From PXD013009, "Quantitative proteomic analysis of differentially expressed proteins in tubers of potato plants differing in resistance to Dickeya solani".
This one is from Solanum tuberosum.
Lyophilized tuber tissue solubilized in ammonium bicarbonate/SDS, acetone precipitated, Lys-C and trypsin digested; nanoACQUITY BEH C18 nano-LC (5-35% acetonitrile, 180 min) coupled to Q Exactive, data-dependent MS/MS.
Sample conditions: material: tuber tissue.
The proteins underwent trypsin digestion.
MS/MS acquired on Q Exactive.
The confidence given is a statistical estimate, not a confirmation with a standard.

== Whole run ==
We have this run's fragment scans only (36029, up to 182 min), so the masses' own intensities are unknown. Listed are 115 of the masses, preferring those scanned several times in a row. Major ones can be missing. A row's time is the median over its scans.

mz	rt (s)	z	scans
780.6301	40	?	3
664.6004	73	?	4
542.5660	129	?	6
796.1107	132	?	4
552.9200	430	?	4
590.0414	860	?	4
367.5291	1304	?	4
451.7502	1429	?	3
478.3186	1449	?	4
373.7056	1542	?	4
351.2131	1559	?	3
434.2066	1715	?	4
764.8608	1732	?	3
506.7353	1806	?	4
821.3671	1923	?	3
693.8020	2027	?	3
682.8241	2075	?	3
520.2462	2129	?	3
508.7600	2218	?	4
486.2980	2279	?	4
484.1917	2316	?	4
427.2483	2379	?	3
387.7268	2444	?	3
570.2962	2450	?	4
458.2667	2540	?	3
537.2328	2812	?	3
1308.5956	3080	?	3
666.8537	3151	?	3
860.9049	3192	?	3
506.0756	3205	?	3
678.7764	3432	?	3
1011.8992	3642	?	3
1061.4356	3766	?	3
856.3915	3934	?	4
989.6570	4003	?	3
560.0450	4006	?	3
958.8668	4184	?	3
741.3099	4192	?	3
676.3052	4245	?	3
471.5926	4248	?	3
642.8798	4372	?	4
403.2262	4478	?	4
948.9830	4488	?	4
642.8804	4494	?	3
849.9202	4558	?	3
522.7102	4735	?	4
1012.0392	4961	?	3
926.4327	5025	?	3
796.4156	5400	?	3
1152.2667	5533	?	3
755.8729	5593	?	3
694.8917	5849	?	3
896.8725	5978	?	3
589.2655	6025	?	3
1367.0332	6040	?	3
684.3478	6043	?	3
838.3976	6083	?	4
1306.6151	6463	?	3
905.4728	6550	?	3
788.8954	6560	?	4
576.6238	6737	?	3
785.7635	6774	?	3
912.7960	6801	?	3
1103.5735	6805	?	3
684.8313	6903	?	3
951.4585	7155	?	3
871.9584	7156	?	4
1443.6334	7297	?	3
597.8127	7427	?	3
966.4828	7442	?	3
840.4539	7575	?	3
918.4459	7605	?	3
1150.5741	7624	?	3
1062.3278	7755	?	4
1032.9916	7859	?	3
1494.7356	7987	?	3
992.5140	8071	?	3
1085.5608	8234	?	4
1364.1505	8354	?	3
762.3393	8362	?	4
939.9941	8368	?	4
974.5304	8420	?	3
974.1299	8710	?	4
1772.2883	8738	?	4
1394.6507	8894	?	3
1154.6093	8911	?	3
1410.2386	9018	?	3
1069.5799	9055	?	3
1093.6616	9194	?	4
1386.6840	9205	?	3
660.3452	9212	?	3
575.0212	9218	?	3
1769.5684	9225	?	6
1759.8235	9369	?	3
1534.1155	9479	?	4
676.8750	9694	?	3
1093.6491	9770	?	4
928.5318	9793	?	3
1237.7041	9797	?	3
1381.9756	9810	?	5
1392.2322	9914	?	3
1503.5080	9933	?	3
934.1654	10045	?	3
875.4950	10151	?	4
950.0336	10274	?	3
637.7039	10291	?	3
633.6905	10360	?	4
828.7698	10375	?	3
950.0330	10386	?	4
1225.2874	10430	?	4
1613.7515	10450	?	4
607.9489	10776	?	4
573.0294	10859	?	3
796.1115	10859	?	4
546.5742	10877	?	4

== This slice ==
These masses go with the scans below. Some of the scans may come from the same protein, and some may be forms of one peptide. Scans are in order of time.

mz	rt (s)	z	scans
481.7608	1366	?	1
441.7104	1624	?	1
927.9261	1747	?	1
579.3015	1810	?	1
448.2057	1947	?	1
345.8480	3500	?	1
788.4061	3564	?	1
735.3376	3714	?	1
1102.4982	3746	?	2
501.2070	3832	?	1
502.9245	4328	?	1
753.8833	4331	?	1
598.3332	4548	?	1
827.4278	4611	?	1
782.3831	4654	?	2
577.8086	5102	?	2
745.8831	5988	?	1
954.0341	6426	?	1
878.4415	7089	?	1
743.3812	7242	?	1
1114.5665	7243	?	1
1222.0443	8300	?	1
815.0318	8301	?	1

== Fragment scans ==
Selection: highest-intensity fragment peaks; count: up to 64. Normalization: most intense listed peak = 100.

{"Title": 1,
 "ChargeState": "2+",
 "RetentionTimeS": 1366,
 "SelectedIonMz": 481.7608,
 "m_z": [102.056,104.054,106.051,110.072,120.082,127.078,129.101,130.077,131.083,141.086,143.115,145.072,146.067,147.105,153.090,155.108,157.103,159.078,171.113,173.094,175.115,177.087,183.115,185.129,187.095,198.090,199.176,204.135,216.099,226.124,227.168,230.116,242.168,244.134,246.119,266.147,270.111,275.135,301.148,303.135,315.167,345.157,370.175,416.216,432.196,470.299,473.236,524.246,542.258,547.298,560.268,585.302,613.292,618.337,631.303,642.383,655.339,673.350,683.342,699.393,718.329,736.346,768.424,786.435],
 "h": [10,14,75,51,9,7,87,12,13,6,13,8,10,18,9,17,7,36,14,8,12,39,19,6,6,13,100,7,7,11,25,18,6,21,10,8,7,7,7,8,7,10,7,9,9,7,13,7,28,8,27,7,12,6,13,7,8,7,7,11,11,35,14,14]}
Matched peaks: y1 = 106.051; y2 = 177.087; y2-18 = 159.078; y8 = 736.346; b8 = 786.435; b8-18 = 768.424; y8-18 = 718.329; b7 = 699.393; y9-18^2 = 416.216; y4-18 = 303.135; int(AGS) = 216.099; b4 = 470.299; b6 = 642.383
Putative peptide: LIKDTAGSAS
Probability: 0.99
Source protein: Lactoylglutathione lyase (LOC102577546, M1AE75)

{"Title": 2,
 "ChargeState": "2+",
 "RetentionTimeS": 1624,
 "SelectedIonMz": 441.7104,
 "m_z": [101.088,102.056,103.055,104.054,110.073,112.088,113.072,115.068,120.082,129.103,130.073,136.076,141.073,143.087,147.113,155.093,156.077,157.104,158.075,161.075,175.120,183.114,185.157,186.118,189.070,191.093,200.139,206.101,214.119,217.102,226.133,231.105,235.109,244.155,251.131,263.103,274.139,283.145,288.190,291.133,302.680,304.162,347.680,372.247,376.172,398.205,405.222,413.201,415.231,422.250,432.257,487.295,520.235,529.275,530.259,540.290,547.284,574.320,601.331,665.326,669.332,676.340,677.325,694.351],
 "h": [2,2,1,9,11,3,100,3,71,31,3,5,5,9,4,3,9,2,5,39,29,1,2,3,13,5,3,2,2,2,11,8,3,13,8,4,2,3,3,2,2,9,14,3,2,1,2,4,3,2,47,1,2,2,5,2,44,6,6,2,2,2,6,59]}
Matched peaks: immonium F = 120.082; y5 = 694.351; y3 = 432.257; y4 = 547.284; a2 = 161.075; y1 = 175.120; y5^2 = 347.680; b2 = 189.070; immonium M = 104.054; y2 = 304.162; y5-17 = 677.325; y4-17 = 530.259; y6^2 = 413.201; int(FD) = 263.103; y3-17 = 415.231; immonium R-17 = 112.088; int(FD-28) = 235.109; immonium E = 102.056; y5-18 = 676.340; y4-18 = 529.275
Putative peptide: GMFDKER
Probability: 0.99
Source protein: Formate dehydrogenase, mitochondrial (FDH1, Q07511)

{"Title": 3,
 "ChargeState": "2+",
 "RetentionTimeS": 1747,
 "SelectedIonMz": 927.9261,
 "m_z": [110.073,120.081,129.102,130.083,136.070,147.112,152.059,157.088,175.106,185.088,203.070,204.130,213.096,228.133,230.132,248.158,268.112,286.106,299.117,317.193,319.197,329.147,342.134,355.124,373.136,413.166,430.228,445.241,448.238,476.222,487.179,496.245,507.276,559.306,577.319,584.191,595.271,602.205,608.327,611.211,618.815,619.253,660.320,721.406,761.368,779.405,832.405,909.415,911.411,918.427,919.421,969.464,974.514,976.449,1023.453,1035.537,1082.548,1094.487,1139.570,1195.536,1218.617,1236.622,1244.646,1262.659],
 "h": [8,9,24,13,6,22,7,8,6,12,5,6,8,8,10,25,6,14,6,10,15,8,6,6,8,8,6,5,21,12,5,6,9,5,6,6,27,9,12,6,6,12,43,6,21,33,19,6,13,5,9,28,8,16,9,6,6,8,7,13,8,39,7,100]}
Matched peaks: y6 = 660.320; y12 = 1236.622; y9 = 969.464; y2 = 248.158; y1-18 = 129.102; y1 = 147.112; y7 = 761.368; y4 = 448.238; y8 = 832.405; y3 = 319.197; b3-18 = 286.106; b12 = 1195.536; parent-17^2 = 919.421; b10 = 1023.453; b6-17 = 602.205; b11 = 1094.487; immonium H = 110.073; b4-18 = 373.136; y12-18 = 1218.617; int(PDEA) = 413.166; y11 = 1139.570; y4-18 = 430.228; y12^2 = 618.815; y10 = 1082.548; b5-18 = 487.179
Putative peptide: DSTSNNPGLHATPDEATK
Probability: 0.99
Source protein: a variant or close relative of Lactoylglutathione lyase (LOC102577546, M1AE75)

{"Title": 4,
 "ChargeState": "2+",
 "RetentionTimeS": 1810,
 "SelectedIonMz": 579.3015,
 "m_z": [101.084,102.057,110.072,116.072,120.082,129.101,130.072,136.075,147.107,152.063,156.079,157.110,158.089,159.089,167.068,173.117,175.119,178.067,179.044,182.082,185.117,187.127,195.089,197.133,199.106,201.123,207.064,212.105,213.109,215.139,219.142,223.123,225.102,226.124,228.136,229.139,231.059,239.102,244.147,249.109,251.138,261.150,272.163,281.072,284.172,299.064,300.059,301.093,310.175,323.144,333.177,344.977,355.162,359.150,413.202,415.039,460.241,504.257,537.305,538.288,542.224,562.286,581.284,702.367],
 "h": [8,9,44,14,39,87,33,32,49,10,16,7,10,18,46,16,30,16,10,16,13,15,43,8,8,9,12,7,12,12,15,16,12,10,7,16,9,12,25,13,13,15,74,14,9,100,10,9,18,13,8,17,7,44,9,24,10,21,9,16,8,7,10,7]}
Matched peaks: y1-18 = 129.101; immonium H = 110.072; b2 = 195.089; immonium Y = 136.075; b3 = 323.144; b5-18 = 581.284; y4 = 460.241
Putative peptide: GHQYIVTPDK
Probability: 0.90
Source protein: Formate dehydrogenase, mitochondrial (FDH1, Q07511)

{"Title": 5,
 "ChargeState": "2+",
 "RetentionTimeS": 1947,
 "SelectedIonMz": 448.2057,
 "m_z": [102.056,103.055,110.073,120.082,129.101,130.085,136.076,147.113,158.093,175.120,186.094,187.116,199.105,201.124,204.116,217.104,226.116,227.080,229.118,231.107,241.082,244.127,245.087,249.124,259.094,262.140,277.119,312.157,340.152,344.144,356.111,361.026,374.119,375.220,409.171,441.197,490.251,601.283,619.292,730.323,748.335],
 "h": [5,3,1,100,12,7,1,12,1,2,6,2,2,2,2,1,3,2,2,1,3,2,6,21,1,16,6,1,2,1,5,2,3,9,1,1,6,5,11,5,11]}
Matched peaks: immonium F = 120.082; a2 = 249.124; y2 = 262.140; y1-18 = 129.101; y1 = 147.113; y5 = 619.292; y6 = 748.335; y3 = 375.220; y1-17 = 130.085; y4 = 490.251; b2 = 277.119; y5-18 = 601.283; immonium E = 102.056; int(EED-18) = 356.111; y6-18 = 730.323; int(EE-18) = 241.082; int(EED) = 374.119; int(DL) = 229.118; y2-18 = 244.127; int(DL-28) = 201.124; int(DLD) = 344.144; int(EE) = 259.094
Putative peptide: FEEDLDK
Probability: 0.99
Source protein: Formate dehydrogenase, mitochondrial (FDH1, Q07511)

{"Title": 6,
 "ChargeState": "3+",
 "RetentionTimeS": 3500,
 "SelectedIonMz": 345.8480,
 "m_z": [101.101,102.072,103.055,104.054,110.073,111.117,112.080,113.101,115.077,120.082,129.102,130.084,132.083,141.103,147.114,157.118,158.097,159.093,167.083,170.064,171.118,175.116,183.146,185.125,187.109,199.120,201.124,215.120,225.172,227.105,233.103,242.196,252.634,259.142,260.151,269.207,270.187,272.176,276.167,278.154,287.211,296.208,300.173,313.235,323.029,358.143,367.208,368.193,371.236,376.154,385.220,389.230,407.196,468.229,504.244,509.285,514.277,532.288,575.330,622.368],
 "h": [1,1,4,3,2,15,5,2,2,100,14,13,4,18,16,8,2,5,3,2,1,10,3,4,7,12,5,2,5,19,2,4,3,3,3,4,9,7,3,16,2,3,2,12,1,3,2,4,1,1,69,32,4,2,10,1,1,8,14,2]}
Matched peaks: immonium F = 120.082; b3 = 385.220; int(PE) = 227.105; y1 = 147.114; y2 = 278.154; y1-18 = 129.102; y4 = 504.244; b4 = 532.288; b3-17 = 368.193; a2 = 242.196; y3 = 407.196; immonium M = 104.054; int(PEM) = 358.143; b3-18 = 367.208; b4-18 = 514.277
Putative peptide: RLDFPEMK
Probability: 0.98
Source protein: a variant or close relative of Lactoylglutathione lyase (LOC102577546, M1AE75)

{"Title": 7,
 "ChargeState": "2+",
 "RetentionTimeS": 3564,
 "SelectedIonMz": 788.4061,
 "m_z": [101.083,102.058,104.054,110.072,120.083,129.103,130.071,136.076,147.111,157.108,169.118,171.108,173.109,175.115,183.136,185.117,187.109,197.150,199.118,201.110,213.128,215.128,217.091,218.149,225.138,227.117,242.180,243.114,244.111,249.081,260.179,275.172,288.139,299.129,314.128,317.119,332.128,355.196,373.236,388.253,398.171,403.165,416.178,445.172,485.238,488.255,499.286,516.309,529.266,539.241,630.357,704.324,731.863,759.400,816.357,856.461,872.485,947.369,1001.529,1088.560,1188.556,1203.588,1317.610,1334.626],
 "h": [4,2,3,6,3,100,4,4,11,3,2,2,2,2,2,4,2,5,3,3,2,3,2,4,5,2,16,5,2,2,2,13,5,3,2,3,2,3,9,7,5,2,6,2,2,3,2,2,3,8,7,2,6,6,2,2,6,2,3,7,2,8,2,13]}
Matched peaks: y1-18 = 129.103; y3 = 275.172; y12 = 1334.626; y1 = 147.111; y11 = 1203.588; y4 = 388.253; y10 = 1088.560; y6 = 630.357; y7 = 759.400; y8 = 872.485; y13^2 = 731.863; y2 = 218.149; y9 = 1001.529; immonium M = 104.054; b4 = 488.255; y5 = 516.309; b6 = 704.324; y5-17 = 499.286; b10 = 1188.556; y12-17 = 1317.610; int(LENQ) = 485.238
Putative peptide: LKMDSELENQIGAK
Probability: 0.99
Source protein: Formate dehydrogenase, mitochondrial (FDH1, Q07511)

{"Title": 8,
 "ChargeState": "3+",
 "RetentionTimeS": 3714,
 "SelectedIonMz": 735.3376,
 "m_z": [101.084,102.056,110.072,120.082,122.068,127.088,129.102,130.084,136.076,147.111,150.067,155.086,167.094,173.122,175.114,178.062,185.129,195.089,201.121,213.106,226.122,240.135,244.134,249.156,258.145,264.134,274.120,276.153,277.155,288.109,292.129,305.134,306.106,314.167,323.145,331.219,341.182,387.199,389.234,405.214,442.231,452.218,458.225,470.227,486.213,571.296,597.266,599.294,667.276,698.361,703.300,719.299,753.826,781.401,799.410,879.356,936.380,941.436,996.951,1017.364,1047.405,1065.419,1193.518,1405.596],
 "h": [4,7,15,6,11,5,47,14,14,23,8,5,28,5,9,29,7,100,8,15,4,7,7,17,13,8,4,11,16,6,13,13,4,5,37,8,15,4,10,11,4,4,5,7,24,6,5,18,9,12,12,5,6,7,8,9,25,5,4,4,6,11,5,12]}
Matched peaks: b2 = 195.089; y1-18 = 129.102; b3 = 323.145; a2 = 167.094; y8 = 936.380; b4 = 486.213; y1 = 147.111; b5 = 599.294; int(YI) = 277.155; immonium H = 110.072; int(PDK) = 341.182; immonium Y = 136.076; y1-17 = 130.084; y2-18 = 258.145; b3-18 = 305.134; int(QY) = 292.129; b6 = 698.361; y12^2 = 703.300; y12 = 1405.596; int(QYI) = 405.214; y9 = 1065.419; y2 = 276.153; y3 = 389.234; y7 = 879.356; y5 = 667.276; b7 = 799.410; int(QY-28) = 264.134; b7-18 = 781.401; immonium E = 102.056; int(PDKE) = 470.227; a5 = 571.296; y13^2 = 753.826; y9-18 = 1047.405; y10^2 = 597.266; y10 = 1193.518; y16^2 = 941.436; int(TPDK) = 442.231; y17-17^2 = 996.951
Putative peptide: GHQYIVTPDKEGPDC(mmts)ELEK
Probability: 0.99
Source protein: Formate dehydrogenase, mitochondrial (FDH1, Q07511)

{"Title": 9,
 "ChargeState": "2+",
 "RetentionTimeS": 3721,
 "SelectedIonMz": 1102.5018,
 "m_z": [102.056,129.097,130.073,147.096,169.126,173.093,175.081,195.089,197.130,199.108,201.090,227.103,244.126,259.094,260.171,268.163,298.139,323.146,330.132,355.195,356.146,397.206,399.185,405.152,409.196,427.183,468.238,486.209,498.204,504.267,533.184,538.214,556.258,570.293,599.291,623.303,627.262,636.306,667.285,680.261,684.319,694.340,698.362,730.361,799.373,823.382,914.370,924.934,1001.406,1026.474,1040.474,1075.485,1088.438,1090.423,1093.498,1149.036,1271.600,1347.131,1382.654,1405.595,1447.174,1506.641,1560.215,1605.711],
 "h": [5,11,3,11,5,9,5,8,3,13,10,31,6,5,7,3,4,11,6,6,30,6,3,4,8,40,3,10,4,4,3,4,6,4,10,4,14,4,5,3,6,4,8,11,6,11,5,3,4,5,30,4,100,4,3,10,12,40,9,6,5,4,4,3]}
Same neutral mass as scan 8, at another charge and at about the same time. The peaks in common include scan 8's b2, b3, b4, b5, b6, y5 and y12.
Matched peaks: b3 = 323.146; b5 = 599.291; b4 = 486.209; b2 = 195.089; b6 = 698.362; y12 = 1405.595; y5 = 667.285; immonium E = 102.056; y13 = 1506.641; b10^2 = 570.293; y14 = 1605.711; parent-18^2 = 1093.498
Putative peptide: GHQYIVTPDKEGPDC(mmts)ELEK
Probability: 0.90
Source protein: Formate dehydrogenase, mitochondrial (FDH1, Q07511)

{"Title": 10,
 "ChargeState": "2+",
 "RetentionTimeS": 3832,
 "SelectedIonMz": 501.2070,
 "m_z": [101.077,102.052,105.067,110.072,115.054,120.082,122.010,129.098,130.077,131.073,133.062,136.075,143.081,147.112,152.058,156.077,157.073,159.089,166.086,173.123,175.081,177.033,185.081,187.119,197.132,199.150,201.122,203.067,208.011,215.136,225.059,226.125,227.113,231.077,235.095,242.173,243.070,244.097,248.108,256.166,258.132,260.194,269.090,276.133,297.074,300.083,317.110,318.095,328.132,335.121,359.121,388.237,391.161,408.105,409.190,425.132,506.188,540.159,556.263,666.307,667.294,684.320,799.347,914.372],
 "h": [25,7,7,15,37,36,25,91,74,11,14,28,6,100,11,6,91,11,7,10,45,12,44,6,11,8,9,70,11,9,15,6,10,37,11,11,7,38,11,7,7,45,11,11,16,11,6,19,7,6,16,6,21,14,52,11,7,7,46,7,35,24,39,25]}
Matched peaks: y1 = 147.112; b2 = 203.067; y6 = 799.347; y5-17 = 667.294; immonium Y = 136.075; y7 = 914.372; y5 = 684.320; b3 = 318.095; b3-18 = 300.083
Putative peptide: SDDPKYC(mmts)K
Probability: 0.45
Source protein: RNA-directed DNA polymerase (KY290_007260, A0ABQ7W523), if the peptide is right

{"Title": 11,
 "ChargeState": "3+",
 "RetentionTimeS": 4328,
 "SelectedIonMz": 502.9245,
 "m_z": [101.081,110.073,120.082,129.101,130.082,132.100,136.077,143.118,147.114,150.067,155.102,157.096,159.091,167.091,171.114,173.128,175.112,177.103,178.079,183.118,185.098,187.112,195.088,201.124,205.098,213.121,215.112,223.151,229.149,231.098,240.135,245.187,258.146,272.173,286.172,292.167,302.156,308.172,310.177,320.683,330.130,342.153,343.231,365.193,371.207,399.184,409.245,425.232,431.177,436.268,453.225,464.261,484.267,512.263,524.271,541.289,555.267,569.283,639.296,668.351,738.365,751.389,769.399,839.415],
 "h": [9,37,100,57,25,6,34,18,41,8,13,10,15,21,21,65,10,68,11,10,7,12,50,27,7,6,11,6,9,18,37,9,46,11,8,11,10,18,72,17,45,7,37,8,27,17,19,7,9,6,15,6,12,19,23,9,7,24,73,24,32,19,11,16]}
Matched peaks: immonium F = 120.082; y5 = 639.296; y2 = 310.177; a2 = 177.103; int(VT-28) = 173.128; y1-18 = 129.101; int(GH) = 195.088; int(GVT) = 258.146; int(VDD) = 330.130; y1 = 147.114; int(GVT-18) = 240.135; immonium H = 110.073; immonium Y = 136.077; y6 = 738.365; int(VT) = 201.124; b7 = 668.351; b6 = 569.283; y4 = 524.271; int(IG) = 171.114; b8-18 = 751.389; b5 = 512.263; y3 = 409.245; int(GHI) = 308.172; int(IG-28) = 143.118; y7 = 839.415; a5 = 484.267; y2-18 = 292.167; b8 = 769.399; int(GV) = 157.096; int(TVDD) = 431.177; a6 = 541.289; int(GHIG) = 365.193; b2 = 205.098
Putative peptide: GFGHIGVTVDDVYK
Probability: 0.99
Source protein: Lactoylglutathione lyase (LOC102577546, M1AE75)

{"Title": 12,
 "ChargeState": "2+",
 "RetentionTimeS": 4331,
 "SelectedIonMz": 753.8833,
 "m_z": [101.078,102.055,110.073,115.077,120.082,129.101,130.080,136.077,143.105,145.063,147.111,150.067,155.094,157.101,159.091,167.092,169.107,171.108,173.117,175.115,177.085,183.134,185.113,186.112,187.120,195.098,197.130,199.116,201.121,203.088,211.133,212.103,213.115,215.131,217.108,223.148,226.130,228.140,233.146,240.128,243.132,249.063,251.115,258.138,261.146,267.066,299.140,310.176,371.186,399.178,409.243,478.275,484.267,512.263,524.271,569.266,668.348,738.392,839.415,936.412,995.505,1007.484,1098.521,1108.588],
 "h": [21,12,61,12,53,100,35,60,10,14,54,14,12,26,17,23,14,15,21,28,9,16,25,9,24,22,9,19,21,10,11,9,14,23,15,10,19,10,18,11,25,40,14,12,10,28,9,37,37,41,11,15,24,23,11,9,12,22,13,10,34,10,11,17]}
The same neutral mass as scan 11, at another charge and at about the same time. Shared peaks include that scan's b5, b7, y1, y2, y3, y4 and y7.
Matched peaks: y1-18 = 129.101; immonium H = 110.073; immonium Y = 136.077; y1 = 147.111; immonium F = 120.082; b4 = 399.178; y2 = 310.176; y9 = 995.505; a5 = 484.267; b5 = 512.263; y10 = 1108.588; y7 = 839.415; b7 = 668.348; y4 = 524.271; b11 = 1098.521; y3 = 409.243
Putative peptide: GFGHIGVTVDDVYK
Probability: 0.99
Source protein: Lactoylglutathione lyase (LOC102577546, M1AE75)

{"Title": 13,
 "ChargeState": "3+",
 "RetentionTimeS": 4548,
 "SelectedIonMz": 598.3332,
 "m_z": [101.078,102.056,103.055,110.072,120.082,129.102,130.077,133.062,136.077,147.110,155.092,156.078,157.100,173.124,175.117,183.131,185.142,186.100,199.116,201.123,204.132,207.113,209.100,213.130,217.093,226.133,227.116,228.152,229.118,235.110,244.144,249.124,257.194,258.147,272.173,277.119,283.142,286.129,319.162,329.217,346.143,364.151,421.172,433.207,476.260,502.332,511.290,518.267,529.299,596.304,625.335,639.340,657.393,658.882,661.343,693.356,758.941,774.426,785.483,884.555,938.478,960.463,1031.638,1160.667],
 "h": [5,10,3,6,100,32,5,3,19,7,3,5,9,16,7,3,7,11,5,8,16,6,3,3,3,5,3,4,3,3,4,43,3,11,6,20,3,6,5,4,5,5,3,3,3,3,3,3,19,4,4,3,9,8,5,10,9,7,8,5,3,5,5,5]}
Matched peaks: immonium F = 120.082; a2 = 249.124; y1-18 = 129.102; b2 = 277.119; y5 = 529.299; y2 = 204.132; int(SLG) = 258.147; immonium E = 102.056; y14^2 = 758.941; y6 = 657.393; int(SL) = 201.123; y7 = 785.483; y12^2 = 658.882; y1 = 147.110; y3 = 319.162; y10 = 1160.667; b3-18 = 346.143; y8 = 884.555; b3 = 364.151; int(VE) = 229.118; int(GVEF) = 433.207; y5-18 = 511.290
Putative peptide: FESLGVEFVKKPLDGK
Probability: 0.99
Source protein: Lactoylglutathione lyase (LOC102577546, M1AE75)

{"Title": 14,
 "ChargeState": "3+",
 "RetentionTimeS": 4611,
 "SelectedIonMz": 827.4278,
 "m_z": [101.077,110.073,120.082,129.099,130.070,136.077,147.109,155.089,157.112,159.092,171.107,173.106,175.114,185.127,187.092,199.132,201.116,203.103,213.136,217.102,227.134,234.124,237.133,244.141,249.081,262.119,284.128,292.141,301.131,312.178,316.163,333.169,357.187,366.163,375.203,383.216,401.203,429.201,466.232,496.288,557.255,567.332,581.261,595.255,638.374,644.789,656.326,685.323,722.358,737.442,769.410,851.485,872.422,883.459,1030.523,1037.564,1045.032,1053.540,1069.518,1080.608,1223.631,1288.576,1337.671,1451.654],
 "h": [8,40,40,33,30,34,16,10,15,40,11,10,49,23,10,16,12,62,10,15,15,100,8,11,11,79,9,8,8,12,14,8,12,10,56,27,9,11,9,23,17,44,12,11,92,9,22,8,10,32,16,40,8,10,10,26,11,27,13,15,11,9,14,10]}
Matched peaks: a2 = 234.124; y6 = 638.374; b2 = 262.119; b3 = 375.203; y5 = 567.332; y8 = 851.485; immonium F = 120.082; immonium H = 110.073; immonium W = 159.092; y7 = 737.442; y3 = 383.216; y19^2 = 1053.540; y9 = 1037.564; int(AI) = 185.127; int(PGHHQV) = 656.326; int(PGHHQ) = 557.255; y12 = 1337.671; y2 = 312.178; y11 = 1223.631; y19-17^2 = 1045.032; int(PGHH) = 429.201; b13^2 = 722.358; b9 = 1030.523; b8^2 = 466.232; int(WN) = 301.131; b15^2 = 872.422; int(PGH) = 292.141
Putative peptide: NFLPGHHQVINGEWNVAAIAHR
Probability: 0.99
Source protein: Formate dehydrogenase, mitochondrial (FDH1, Q07511)

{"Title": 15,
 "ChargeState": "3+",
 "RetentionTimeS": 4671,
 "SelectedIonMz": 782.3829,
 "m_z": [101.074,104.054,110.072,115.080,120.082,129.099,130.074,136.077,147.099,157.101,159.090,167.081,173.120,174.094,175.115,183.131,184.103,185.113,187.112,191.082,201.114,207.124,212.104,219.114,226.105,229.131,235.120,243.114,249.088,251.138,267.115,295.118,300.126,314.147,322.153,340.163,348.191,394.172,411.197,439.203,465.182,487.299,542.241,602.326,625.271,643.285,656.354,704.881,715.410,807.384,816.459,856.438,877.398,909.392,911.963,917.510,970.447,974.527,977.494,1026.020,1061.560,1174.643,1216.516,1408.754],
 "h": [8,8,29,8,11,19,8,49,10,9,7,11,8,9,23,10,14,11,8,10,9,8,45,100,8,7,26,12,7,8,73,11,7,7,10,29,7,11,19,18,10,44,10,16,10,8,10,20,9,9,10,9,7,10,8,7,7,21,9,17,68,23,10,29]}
Matched peaks: a2 = 267.115; y10 = 1061.560; immonium Y = 136.077; int(PN) = 212.104; y4 = 487.299; immonium H = 110.072; int(PNQ) = 340.163; y13 = 1408.754; int(PH) = 235.120; y11 = 1174.643; y9 = 974.527; y13^2 = 704.881; int(PNQA) = 411.197; y19^2 = 1026.020; y5 = 602.326; y12^2 = 656.354; y7 = 816.459; int(PNQAM) = 542.241; y16^2 = 856.438; y18^2 = 977.494; y6 = 715.410; int(PNQAMT) = 643.285; y17-17^2 = 911.963; immonium M = 104.054; int(PH-28) = 207.124; int(NQA) = 314.147; y8 = 917.510
Putative peptide: YMPNQAMTPHISGTTIDAQLR
Probability: 0.99
Source protein: Formate dehydrogenase, mitochondrial (FDH1, Q07511)

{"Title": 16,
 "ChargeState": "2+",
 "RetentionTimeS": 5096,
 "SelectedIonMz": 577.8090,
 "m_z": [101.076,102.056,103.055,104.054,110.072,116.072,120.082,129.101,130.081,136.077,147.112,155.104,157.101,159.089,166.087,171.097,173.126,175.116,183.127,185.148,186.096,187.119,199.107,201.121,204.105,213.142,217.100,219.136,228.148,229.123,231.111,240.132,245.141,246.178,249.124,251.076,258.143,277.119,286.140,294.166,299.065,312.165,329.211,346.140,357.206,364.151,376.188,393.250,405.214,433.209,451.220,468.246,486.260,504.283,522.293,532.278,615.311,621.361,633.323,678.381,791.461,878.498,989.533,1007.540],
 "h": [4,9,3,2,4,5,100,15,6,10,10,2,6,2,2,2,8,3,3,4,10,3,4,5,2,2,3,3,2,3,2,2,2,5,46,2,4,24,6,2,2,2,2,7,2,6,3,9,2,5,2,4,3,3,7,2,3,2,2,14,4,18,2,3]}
Compared with scan 13, this peptide measures about 638.37 Da lighter. The peaks in common include that scan's b2, b3 and y1. Moved by the same mass: scan 13's y8 to 246.178 (y2 here), y10 to 522.293 (y4 here).
Matched peaks: immonium F = 120.082; a2 = 249.124; b2 = 277.119; y8 = 878.498; y1-18 = 129.101; y6 = 678.381; y1 = 147.112; immonium E = 102.056; y3 = 393.250; y4 = 522.293; b3-18 = 346.140; int(GVE) = 286.140; b3 = 364.151; y2 = 246.178; int(SL) = 201.121; int(GVEF) = 433.209; int(SLG) = 258.143; y7 = 791.461; y4-18 = 504.283; y9 = 1007.540; b6-18 = 615.311; int(VEF) = 376.188; b6 = 633.323; y5 = 621.361; y9-18 = 989.533
Putative peptide: FESLGVEFVK
Probability: 0.99
Source protein: Lactoylglutathione lyase (LOC102577546, M1AE75)

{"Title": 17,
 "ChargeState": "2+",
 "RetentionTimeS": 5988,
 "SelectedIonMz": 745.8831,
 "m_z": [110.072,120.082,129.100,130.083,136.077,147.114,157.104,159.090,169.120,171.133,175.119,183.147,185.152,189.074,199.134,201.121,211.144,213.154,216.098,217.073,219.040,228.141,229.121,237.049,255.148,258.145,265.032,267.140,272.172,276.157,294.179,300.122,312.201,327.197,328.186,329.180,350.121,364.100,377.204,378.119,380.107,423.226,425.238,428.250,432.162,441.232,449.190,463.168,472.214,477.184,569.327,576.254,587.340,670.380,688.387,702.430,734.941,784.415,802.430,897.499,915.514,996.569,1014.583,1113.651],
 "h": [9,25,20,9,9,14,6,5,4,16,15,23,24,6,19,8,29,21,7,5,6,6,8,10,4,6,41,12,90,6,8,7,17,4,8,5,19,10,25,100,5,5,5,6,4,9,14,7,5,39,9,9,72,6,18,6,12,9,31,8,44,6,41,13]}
Matched peaks: b3 = 378.119; y5 = 587.340; y8 = 915.514; b2 = 265.032; y9 = 1014.583; b4 = 477.184; y7 = 802.430; int(PL) = 211.144; y3 = 377.204; a3 = 350.121; y6 = 688.387; y1 = 147.114; a4 = 449.190; y10 = 1113.651; y5-18 = 569.327; y7-18 = 784.415; b5 = 576.254; int(PLTE) = 441.232; int(DIV) = 328.186; y8-18 = 897.499; int(NT) = 216.098; y2-18 = 258.145; y9-18 = 996.569; int(VINT) = 428.250; y6-18 = 670.380; y2 = 276.157; int(INT) = 329.180
Putative peptide: C(mmts)DIVVINTPLTEK
Probability: 0.99
Source protein: Formate dehydrogenase, mitochondrial (FDH1, Q07511)

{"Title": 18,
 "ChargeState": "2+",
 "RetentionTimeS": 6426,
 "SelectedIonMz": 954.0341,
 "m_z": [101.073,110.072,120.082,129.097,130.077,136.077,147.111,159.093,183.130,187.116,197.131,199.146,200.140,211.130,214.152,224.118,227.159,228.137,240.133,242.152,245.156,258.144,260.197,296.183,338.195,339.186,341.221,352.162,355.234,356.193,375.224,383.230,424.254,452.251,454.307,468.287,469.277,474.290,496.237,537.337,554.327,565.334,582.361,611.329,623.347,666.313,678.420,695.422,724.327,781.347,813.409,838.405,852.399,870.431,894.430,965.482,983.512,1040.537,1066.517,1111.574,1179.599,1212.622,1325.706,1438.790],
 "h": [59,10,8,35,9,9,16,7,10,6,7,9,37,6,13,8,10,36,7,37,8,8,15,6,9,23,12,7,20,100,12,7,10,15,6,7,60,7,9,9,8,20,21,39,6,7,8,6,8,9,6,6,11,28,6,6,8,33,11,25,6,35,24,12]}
Matched peaks: b3 = 356.193; b4 = 469.277; int(LQ) = 242.152; a2 = 200.140; b2 = 228.137; y12 = 1212.622; y10 = 1040.537; y8 = 870.431; y11 = 1111.574; y13 = 1325.706; b5 = 582.361; b5-17 = 565.334; int(LQL) = 355.234; y1 = 147.111; y2 = 260.197; b4-17 = 452.251; y3 = 375.224; y14 = 1438.790; immonium H = 110.072; b6-17 = 678.420; int(IGS) = 258.144; y9 = 983.512; y4 = 474.290; int(DHV) = 352.162; int(IGS-18) = 240.133; y7 = 813.409
Putative peptide: NLQLLLTAGIGSDHVDLK
Probability: 0.99
Source protein: Formate dehydrogenase, mitochondrial (FDH1, Q07511)

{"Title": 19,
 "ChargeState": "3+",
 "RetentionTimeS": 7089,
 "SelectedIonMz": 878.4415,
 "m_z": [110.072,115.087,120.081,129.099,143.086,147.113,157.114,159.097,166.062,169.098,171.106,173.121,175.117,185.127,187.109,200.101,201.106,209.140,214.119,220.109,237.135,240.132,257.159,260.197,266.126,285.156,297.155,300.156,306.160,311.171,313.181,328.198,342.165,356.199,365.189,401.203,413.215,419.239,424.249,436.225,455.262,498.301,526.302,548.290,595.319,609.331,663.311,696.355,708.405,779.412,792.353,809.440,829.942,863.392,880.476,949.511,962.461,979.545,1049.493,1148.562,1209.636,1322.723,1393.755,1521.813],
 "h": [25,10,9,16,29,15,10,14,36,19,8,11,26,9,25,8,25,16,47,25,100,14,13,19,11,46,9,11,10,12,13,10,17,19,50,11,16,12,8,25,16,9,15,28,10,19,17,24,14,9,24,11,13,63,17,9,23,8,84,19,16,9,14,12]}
Matched peaks: y9 = 1049.493; y7 = 863.392; b3 = 214.119; b4 = 285.156; y4 = 548.290; y1 = 175.117; y6 = 792.353; y8 = 962.461; b8-18 = 609.331; b5 = 356.199; y10 = 1148.562; y5 = 663.311; b6 = 413.215; b7 = 526.302; b9-18 = 708.405; a4 = 257.159; y3 = 419.239; int(TVAE) = 401.203; int(VAE) = 300.156; a2 = 115.087; a5 = 328.198; y2 = 306.160; a7 = 498.301; int(AAG) = 200.101
Putative peptide: AAAAAGLTVAEVTGSNTVSVAEDELMR
Probability: 0.99
Source protein: Formate dehydrogenase, mitochondrial (FDH1, Q07511)

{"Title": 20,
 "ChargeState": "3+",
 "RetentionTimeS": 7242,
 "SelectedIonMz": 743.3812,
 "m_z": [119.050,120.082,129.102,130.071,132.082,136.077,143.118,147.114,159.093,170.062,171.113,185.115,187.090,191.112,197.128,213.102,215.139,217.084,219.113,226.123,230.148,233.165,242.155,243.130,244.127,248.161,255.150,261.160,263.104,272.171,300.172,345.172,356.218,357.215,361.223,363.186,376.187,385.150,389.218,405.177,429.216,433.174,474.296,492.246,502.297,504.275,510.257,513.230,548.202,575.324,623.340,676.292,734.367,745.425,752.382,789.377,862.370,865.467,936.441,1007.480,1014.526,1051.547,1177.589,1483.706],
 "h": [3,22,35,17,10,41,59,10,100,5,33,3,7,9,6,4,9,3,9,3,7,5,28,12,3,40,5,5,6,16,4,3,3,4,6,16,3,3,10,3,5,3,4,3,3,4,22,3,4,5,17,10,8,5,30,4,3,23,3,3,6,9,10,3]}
Matched peaks: immonium W = 159.093; a2 = 143.118; immonium Y = 136.077; y2 = 248.161; y1-18 = 129.102; b2 = 171.113; y6 = 752.382; y7 = 865.467; y4 = 510.257; immonium F = 120.082; y5 = 623.340; y3 = 363.186; b11 = 1177.589; y1 = 147.114; b4 = 389.218; int(AF) = 219.113; y8 = 1051.547; y6-18 = 734.367; y2-18 = 230.148; a4 = 361.223; int(FD) = 263.104; b10 = 1014.526; int(FI) = 261.160; int(WIE) = 429.216; int(FI-28) = 233.165; b7 = 745.425; int(IKD) = 357.215; int(WI) = 300.172; int(IFD) = 376.187; int(IEI) = 356.218; y12 = 1483.706; int(PDGY) = 433.174; y4-18 = 492.246; int(DT) = 217.084
Putative peptide: GIAFIKDPDGYWIEIFDTK
Probability: 0.99
Source protein: Lactoylglutathione lyase (LOC102577546, M1AE75)

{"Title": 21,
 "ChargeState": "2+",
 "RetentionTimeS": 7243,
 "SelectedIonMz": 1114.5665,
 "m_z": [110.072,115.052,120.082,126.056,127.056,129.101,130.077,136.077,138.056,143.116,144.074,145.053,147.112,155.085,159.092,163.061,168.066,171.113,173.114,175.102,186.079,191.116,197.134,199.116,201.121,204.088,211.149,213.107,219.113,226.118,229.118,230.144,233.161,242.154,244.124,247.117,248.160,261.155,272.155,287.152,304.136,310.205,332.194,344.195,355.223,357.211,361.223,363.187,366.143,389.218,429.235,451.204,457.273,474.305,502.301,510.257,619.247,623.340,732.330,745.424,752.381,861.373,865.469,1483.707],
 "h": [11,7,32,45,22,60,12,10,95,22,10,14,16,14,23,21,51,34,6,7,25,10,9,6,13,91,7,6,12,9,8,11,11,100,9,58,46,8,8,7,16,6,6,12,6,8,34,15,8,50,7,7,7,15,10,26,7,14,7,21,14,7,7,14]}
Same neutral mass as scan 20, at another charge and at about the same time. The peaks in common include scan 20's y1, y2, y3, y4, y5, y6, y7 and y12.
Matched peaks: y1-18 = 129.101; b4 = 389.218; y2 = 248.160; b2 = 171.113; a4 = 361.223; immonium F = 120.082; y4 = 510.257; immonium W = 159.092; a2 = 143.116; b7 = 745.424; y1 = 147.112; y3 = 363.187; a5 = 474.305; y12 = 1483.707; y5 = 623.340; y6 = 752.381; b5 = 502.301; immonium Y = 136.077; int(IKD) = 357.211; y7 = 865.469; int(PDGYW) = 619.247; int(PDGYWI) = 732.330; int(IAF) = 332.194
Putative peptide: GIAFIKDPDGYWIEIFDTK
Probability: 0.99
Source protein: Lactoylglutathione lyase (LOC102577546, M1AE75)

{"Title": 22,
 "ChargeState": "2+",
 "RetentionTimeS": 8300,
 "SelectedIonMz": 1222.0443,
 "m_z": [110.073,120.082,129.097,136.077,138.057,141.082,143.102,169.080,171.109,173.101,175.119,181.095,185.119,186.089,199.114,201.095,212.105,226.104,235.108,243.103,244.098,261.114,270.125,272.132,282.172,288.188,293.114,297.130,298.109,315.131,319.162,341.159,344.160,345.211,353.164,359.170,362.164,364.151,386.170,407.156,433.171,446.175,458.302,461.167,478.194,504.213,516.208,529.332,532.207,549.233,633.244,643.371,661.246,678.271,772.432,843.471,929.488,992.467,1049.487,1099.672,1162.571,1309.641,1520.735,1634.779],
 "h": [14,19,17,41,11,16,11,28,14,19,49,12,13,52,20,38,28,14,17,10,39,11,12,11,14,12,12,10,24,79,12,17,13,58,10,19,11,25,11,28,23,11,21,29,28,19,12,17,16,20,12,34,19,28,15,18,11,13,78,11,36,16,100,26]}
Matched peaks: y14 = 1520.735; b3 = 315.131; y10 = 1049.487; b2 = 186.089; y1 = 175.119; immonium Y = 136.077; y11 = 1162.571; b4-17 = 461.167; int(NEY) = 407.156; b4 = 478.194; int(NP) = 212.105; b6 = 678.271; y15 = 1634.779; int(EYA) = 364.151; b5 = 549.233; int(PNF) = 359.170; immonium F = 120.082; b6-17 = 661.246; y8 = 843.471; int(YA) = 235.108; y12 = 1309.641; b5-17 = 532.207; y7 = 772.432; y9 = 992.467; int(EY) = 293.114; int(AENA) = 386.170
Putative peptide: ANEYAEMNPNFLGC(mmts)AENALGIR
Probability: 0.99
Source protein: Formate dehydrogenase, mitochondrial (FDH1, Q07511)

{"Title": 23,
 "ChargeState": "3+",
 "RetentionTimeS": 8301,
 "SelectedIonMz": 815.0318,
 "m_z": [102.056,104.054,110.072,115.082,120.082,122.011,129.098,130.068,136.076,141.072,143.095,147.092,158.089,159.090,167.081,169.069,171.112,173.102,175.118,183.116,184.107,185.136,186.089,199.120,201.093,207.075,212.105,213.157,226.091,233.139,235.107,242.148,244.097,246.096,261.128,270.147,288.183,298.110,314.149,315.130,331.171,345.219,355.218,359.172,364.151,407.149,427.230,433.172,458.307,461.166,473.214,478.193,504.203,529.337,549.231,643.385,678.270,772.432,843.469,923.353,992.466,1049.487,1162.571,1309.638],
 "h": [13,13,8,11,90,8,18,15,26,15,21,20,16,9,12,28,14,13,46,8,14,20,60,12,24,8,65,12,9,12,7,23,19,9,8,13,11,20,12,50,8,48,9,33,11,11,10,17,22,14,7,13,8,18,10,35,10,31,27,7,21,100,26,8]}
Same neutral mass as scan 22, in a different charge state and at about the same time. The peaks in common include that scan's b6, y1, y7, y8, y9, y10, y11 and y12.
Matched peaks: y10 = 1049.487; immonium F = 120.082; int(NP) = 212.105; b2 = 186.089; b3 = 315.130; y3 = 345.219; y1 = 175.118; y6 = 643.385; int(PNF) = 359.172; y7 = 772.432; y8 = 843.469; immonium Y = 136.076; y11 = 1162.571; int(ALG) = 242.148; y4 = 458.307; y9 = 992.466; int(LG) = 171.112; b4-17 = 461.166; int(NP-28) = 184.107; immonium M = 104.054; immonium E = 102.056; b4 = 478.193; int(EYA) = 364.151; b5 = 549.231; b6 = 678.270; y12 = 1309.638; int(NPNF) = 473.214; int(YA) = 235.107; b8 = 923.353
Putative peptide: ANEYAEMNPNFLGC(mmts)AENALGIR
Probability: 0.99
Source protein: Formate dehydrogenase, mitochondrial (FDH1, Q07511)

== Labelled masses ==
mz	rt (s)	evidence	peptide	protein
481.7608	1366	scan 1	LIKDTAGSAS	Lactoylglutathione lyase (M1AE75)
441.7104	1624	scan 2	GMFDKER	FDH1
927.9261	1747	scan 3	DSTSNNPGLHATPDEATK	a variant or close relative of Lactoylglutathione lyase (M1AE75)
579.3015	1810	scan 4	GHQYIVTPDK	FDH1
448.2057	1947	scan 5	FEEDLDK	FDH1
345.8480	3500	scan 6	RLDFPEMK	a variant or close relative of Lactoylglutathione lyase (M1AE75)
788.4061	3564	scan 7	LKMDSELENQIGAK	FDH1
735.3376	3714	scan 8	GHQYIVTPDKEGPDC(mmts)ELEK	FDH1
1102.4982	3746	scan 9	GHQYIVTPDKEGPDC(mmts)ELEK	FDH1
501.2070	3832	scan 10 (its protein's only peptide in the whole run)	SDDPKYC(mmts)K (only a guess)	RNA-directed DNA polymerase (A0ABQ7W523), if the peptide is right (rests on one peptide)
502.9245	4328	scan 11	GFGHIGVTVDDVYK	Lactoylglutathione lyase (M1AE75)
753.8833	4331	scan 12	GFGHIGVTVDDVYK	Lactoylglutathione lyase (M1AE75)
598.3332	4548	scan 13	FESLGVEFVKKPLDGK	Lactoylglutathione lyase (M1AE75)
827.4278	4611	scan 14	NFLPGHHQVINGEWNVAAIAHR	FDH1
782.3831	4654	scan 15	YMPNQAMTPHISGTTIDAQLR	FDH1
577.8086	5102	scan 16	FESLGVEFVK	Lactoylglutathione lyase (M1AE75)
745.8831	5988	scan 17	C(mmts)DIVVINTPLTEK	FDH1
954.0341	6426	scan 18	NLQLLLTAGIGSDHVDLK	FDH1
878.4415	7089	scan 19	AAAAAGLTVAEVTGSNTVSVAEDELMR	FDH1
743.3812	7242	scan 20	GIAFIKDPDGYWIEIFDTK	Lactoylglutathione lyase (M1AE75)
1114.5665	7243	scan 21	GIAFIKDPDGYWIEIFDTK	Lactoylglutathione lyase (M1AE75)
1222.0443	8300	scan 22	ANEYAEMNPNFLGC(mmts)AENALGIR	FDH1
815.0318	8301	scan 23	ANEYAEMNPNFLGC(mmts)AENALGIR	FDH1

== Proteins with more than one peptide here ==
- Scans 1, 3, 6, 11, 12, 13, 16, 20 and 21: 7 peptides of Lactoylglutathione lyase (LOC102577546, M1AE75) or of its close relatives.
- Scans 2, 4, 5, 7, 8, 9, 14, 15, 17, 18, 19, 22 and 23: 11 peptides of Formate dehydrogenase, mitochondrial (FDH1, Q07511). These scans cover residues 42-63, 70-88, 116-160, 167-188, 226-246, 251-263, 266-272 and 326-346 of its 381 residues.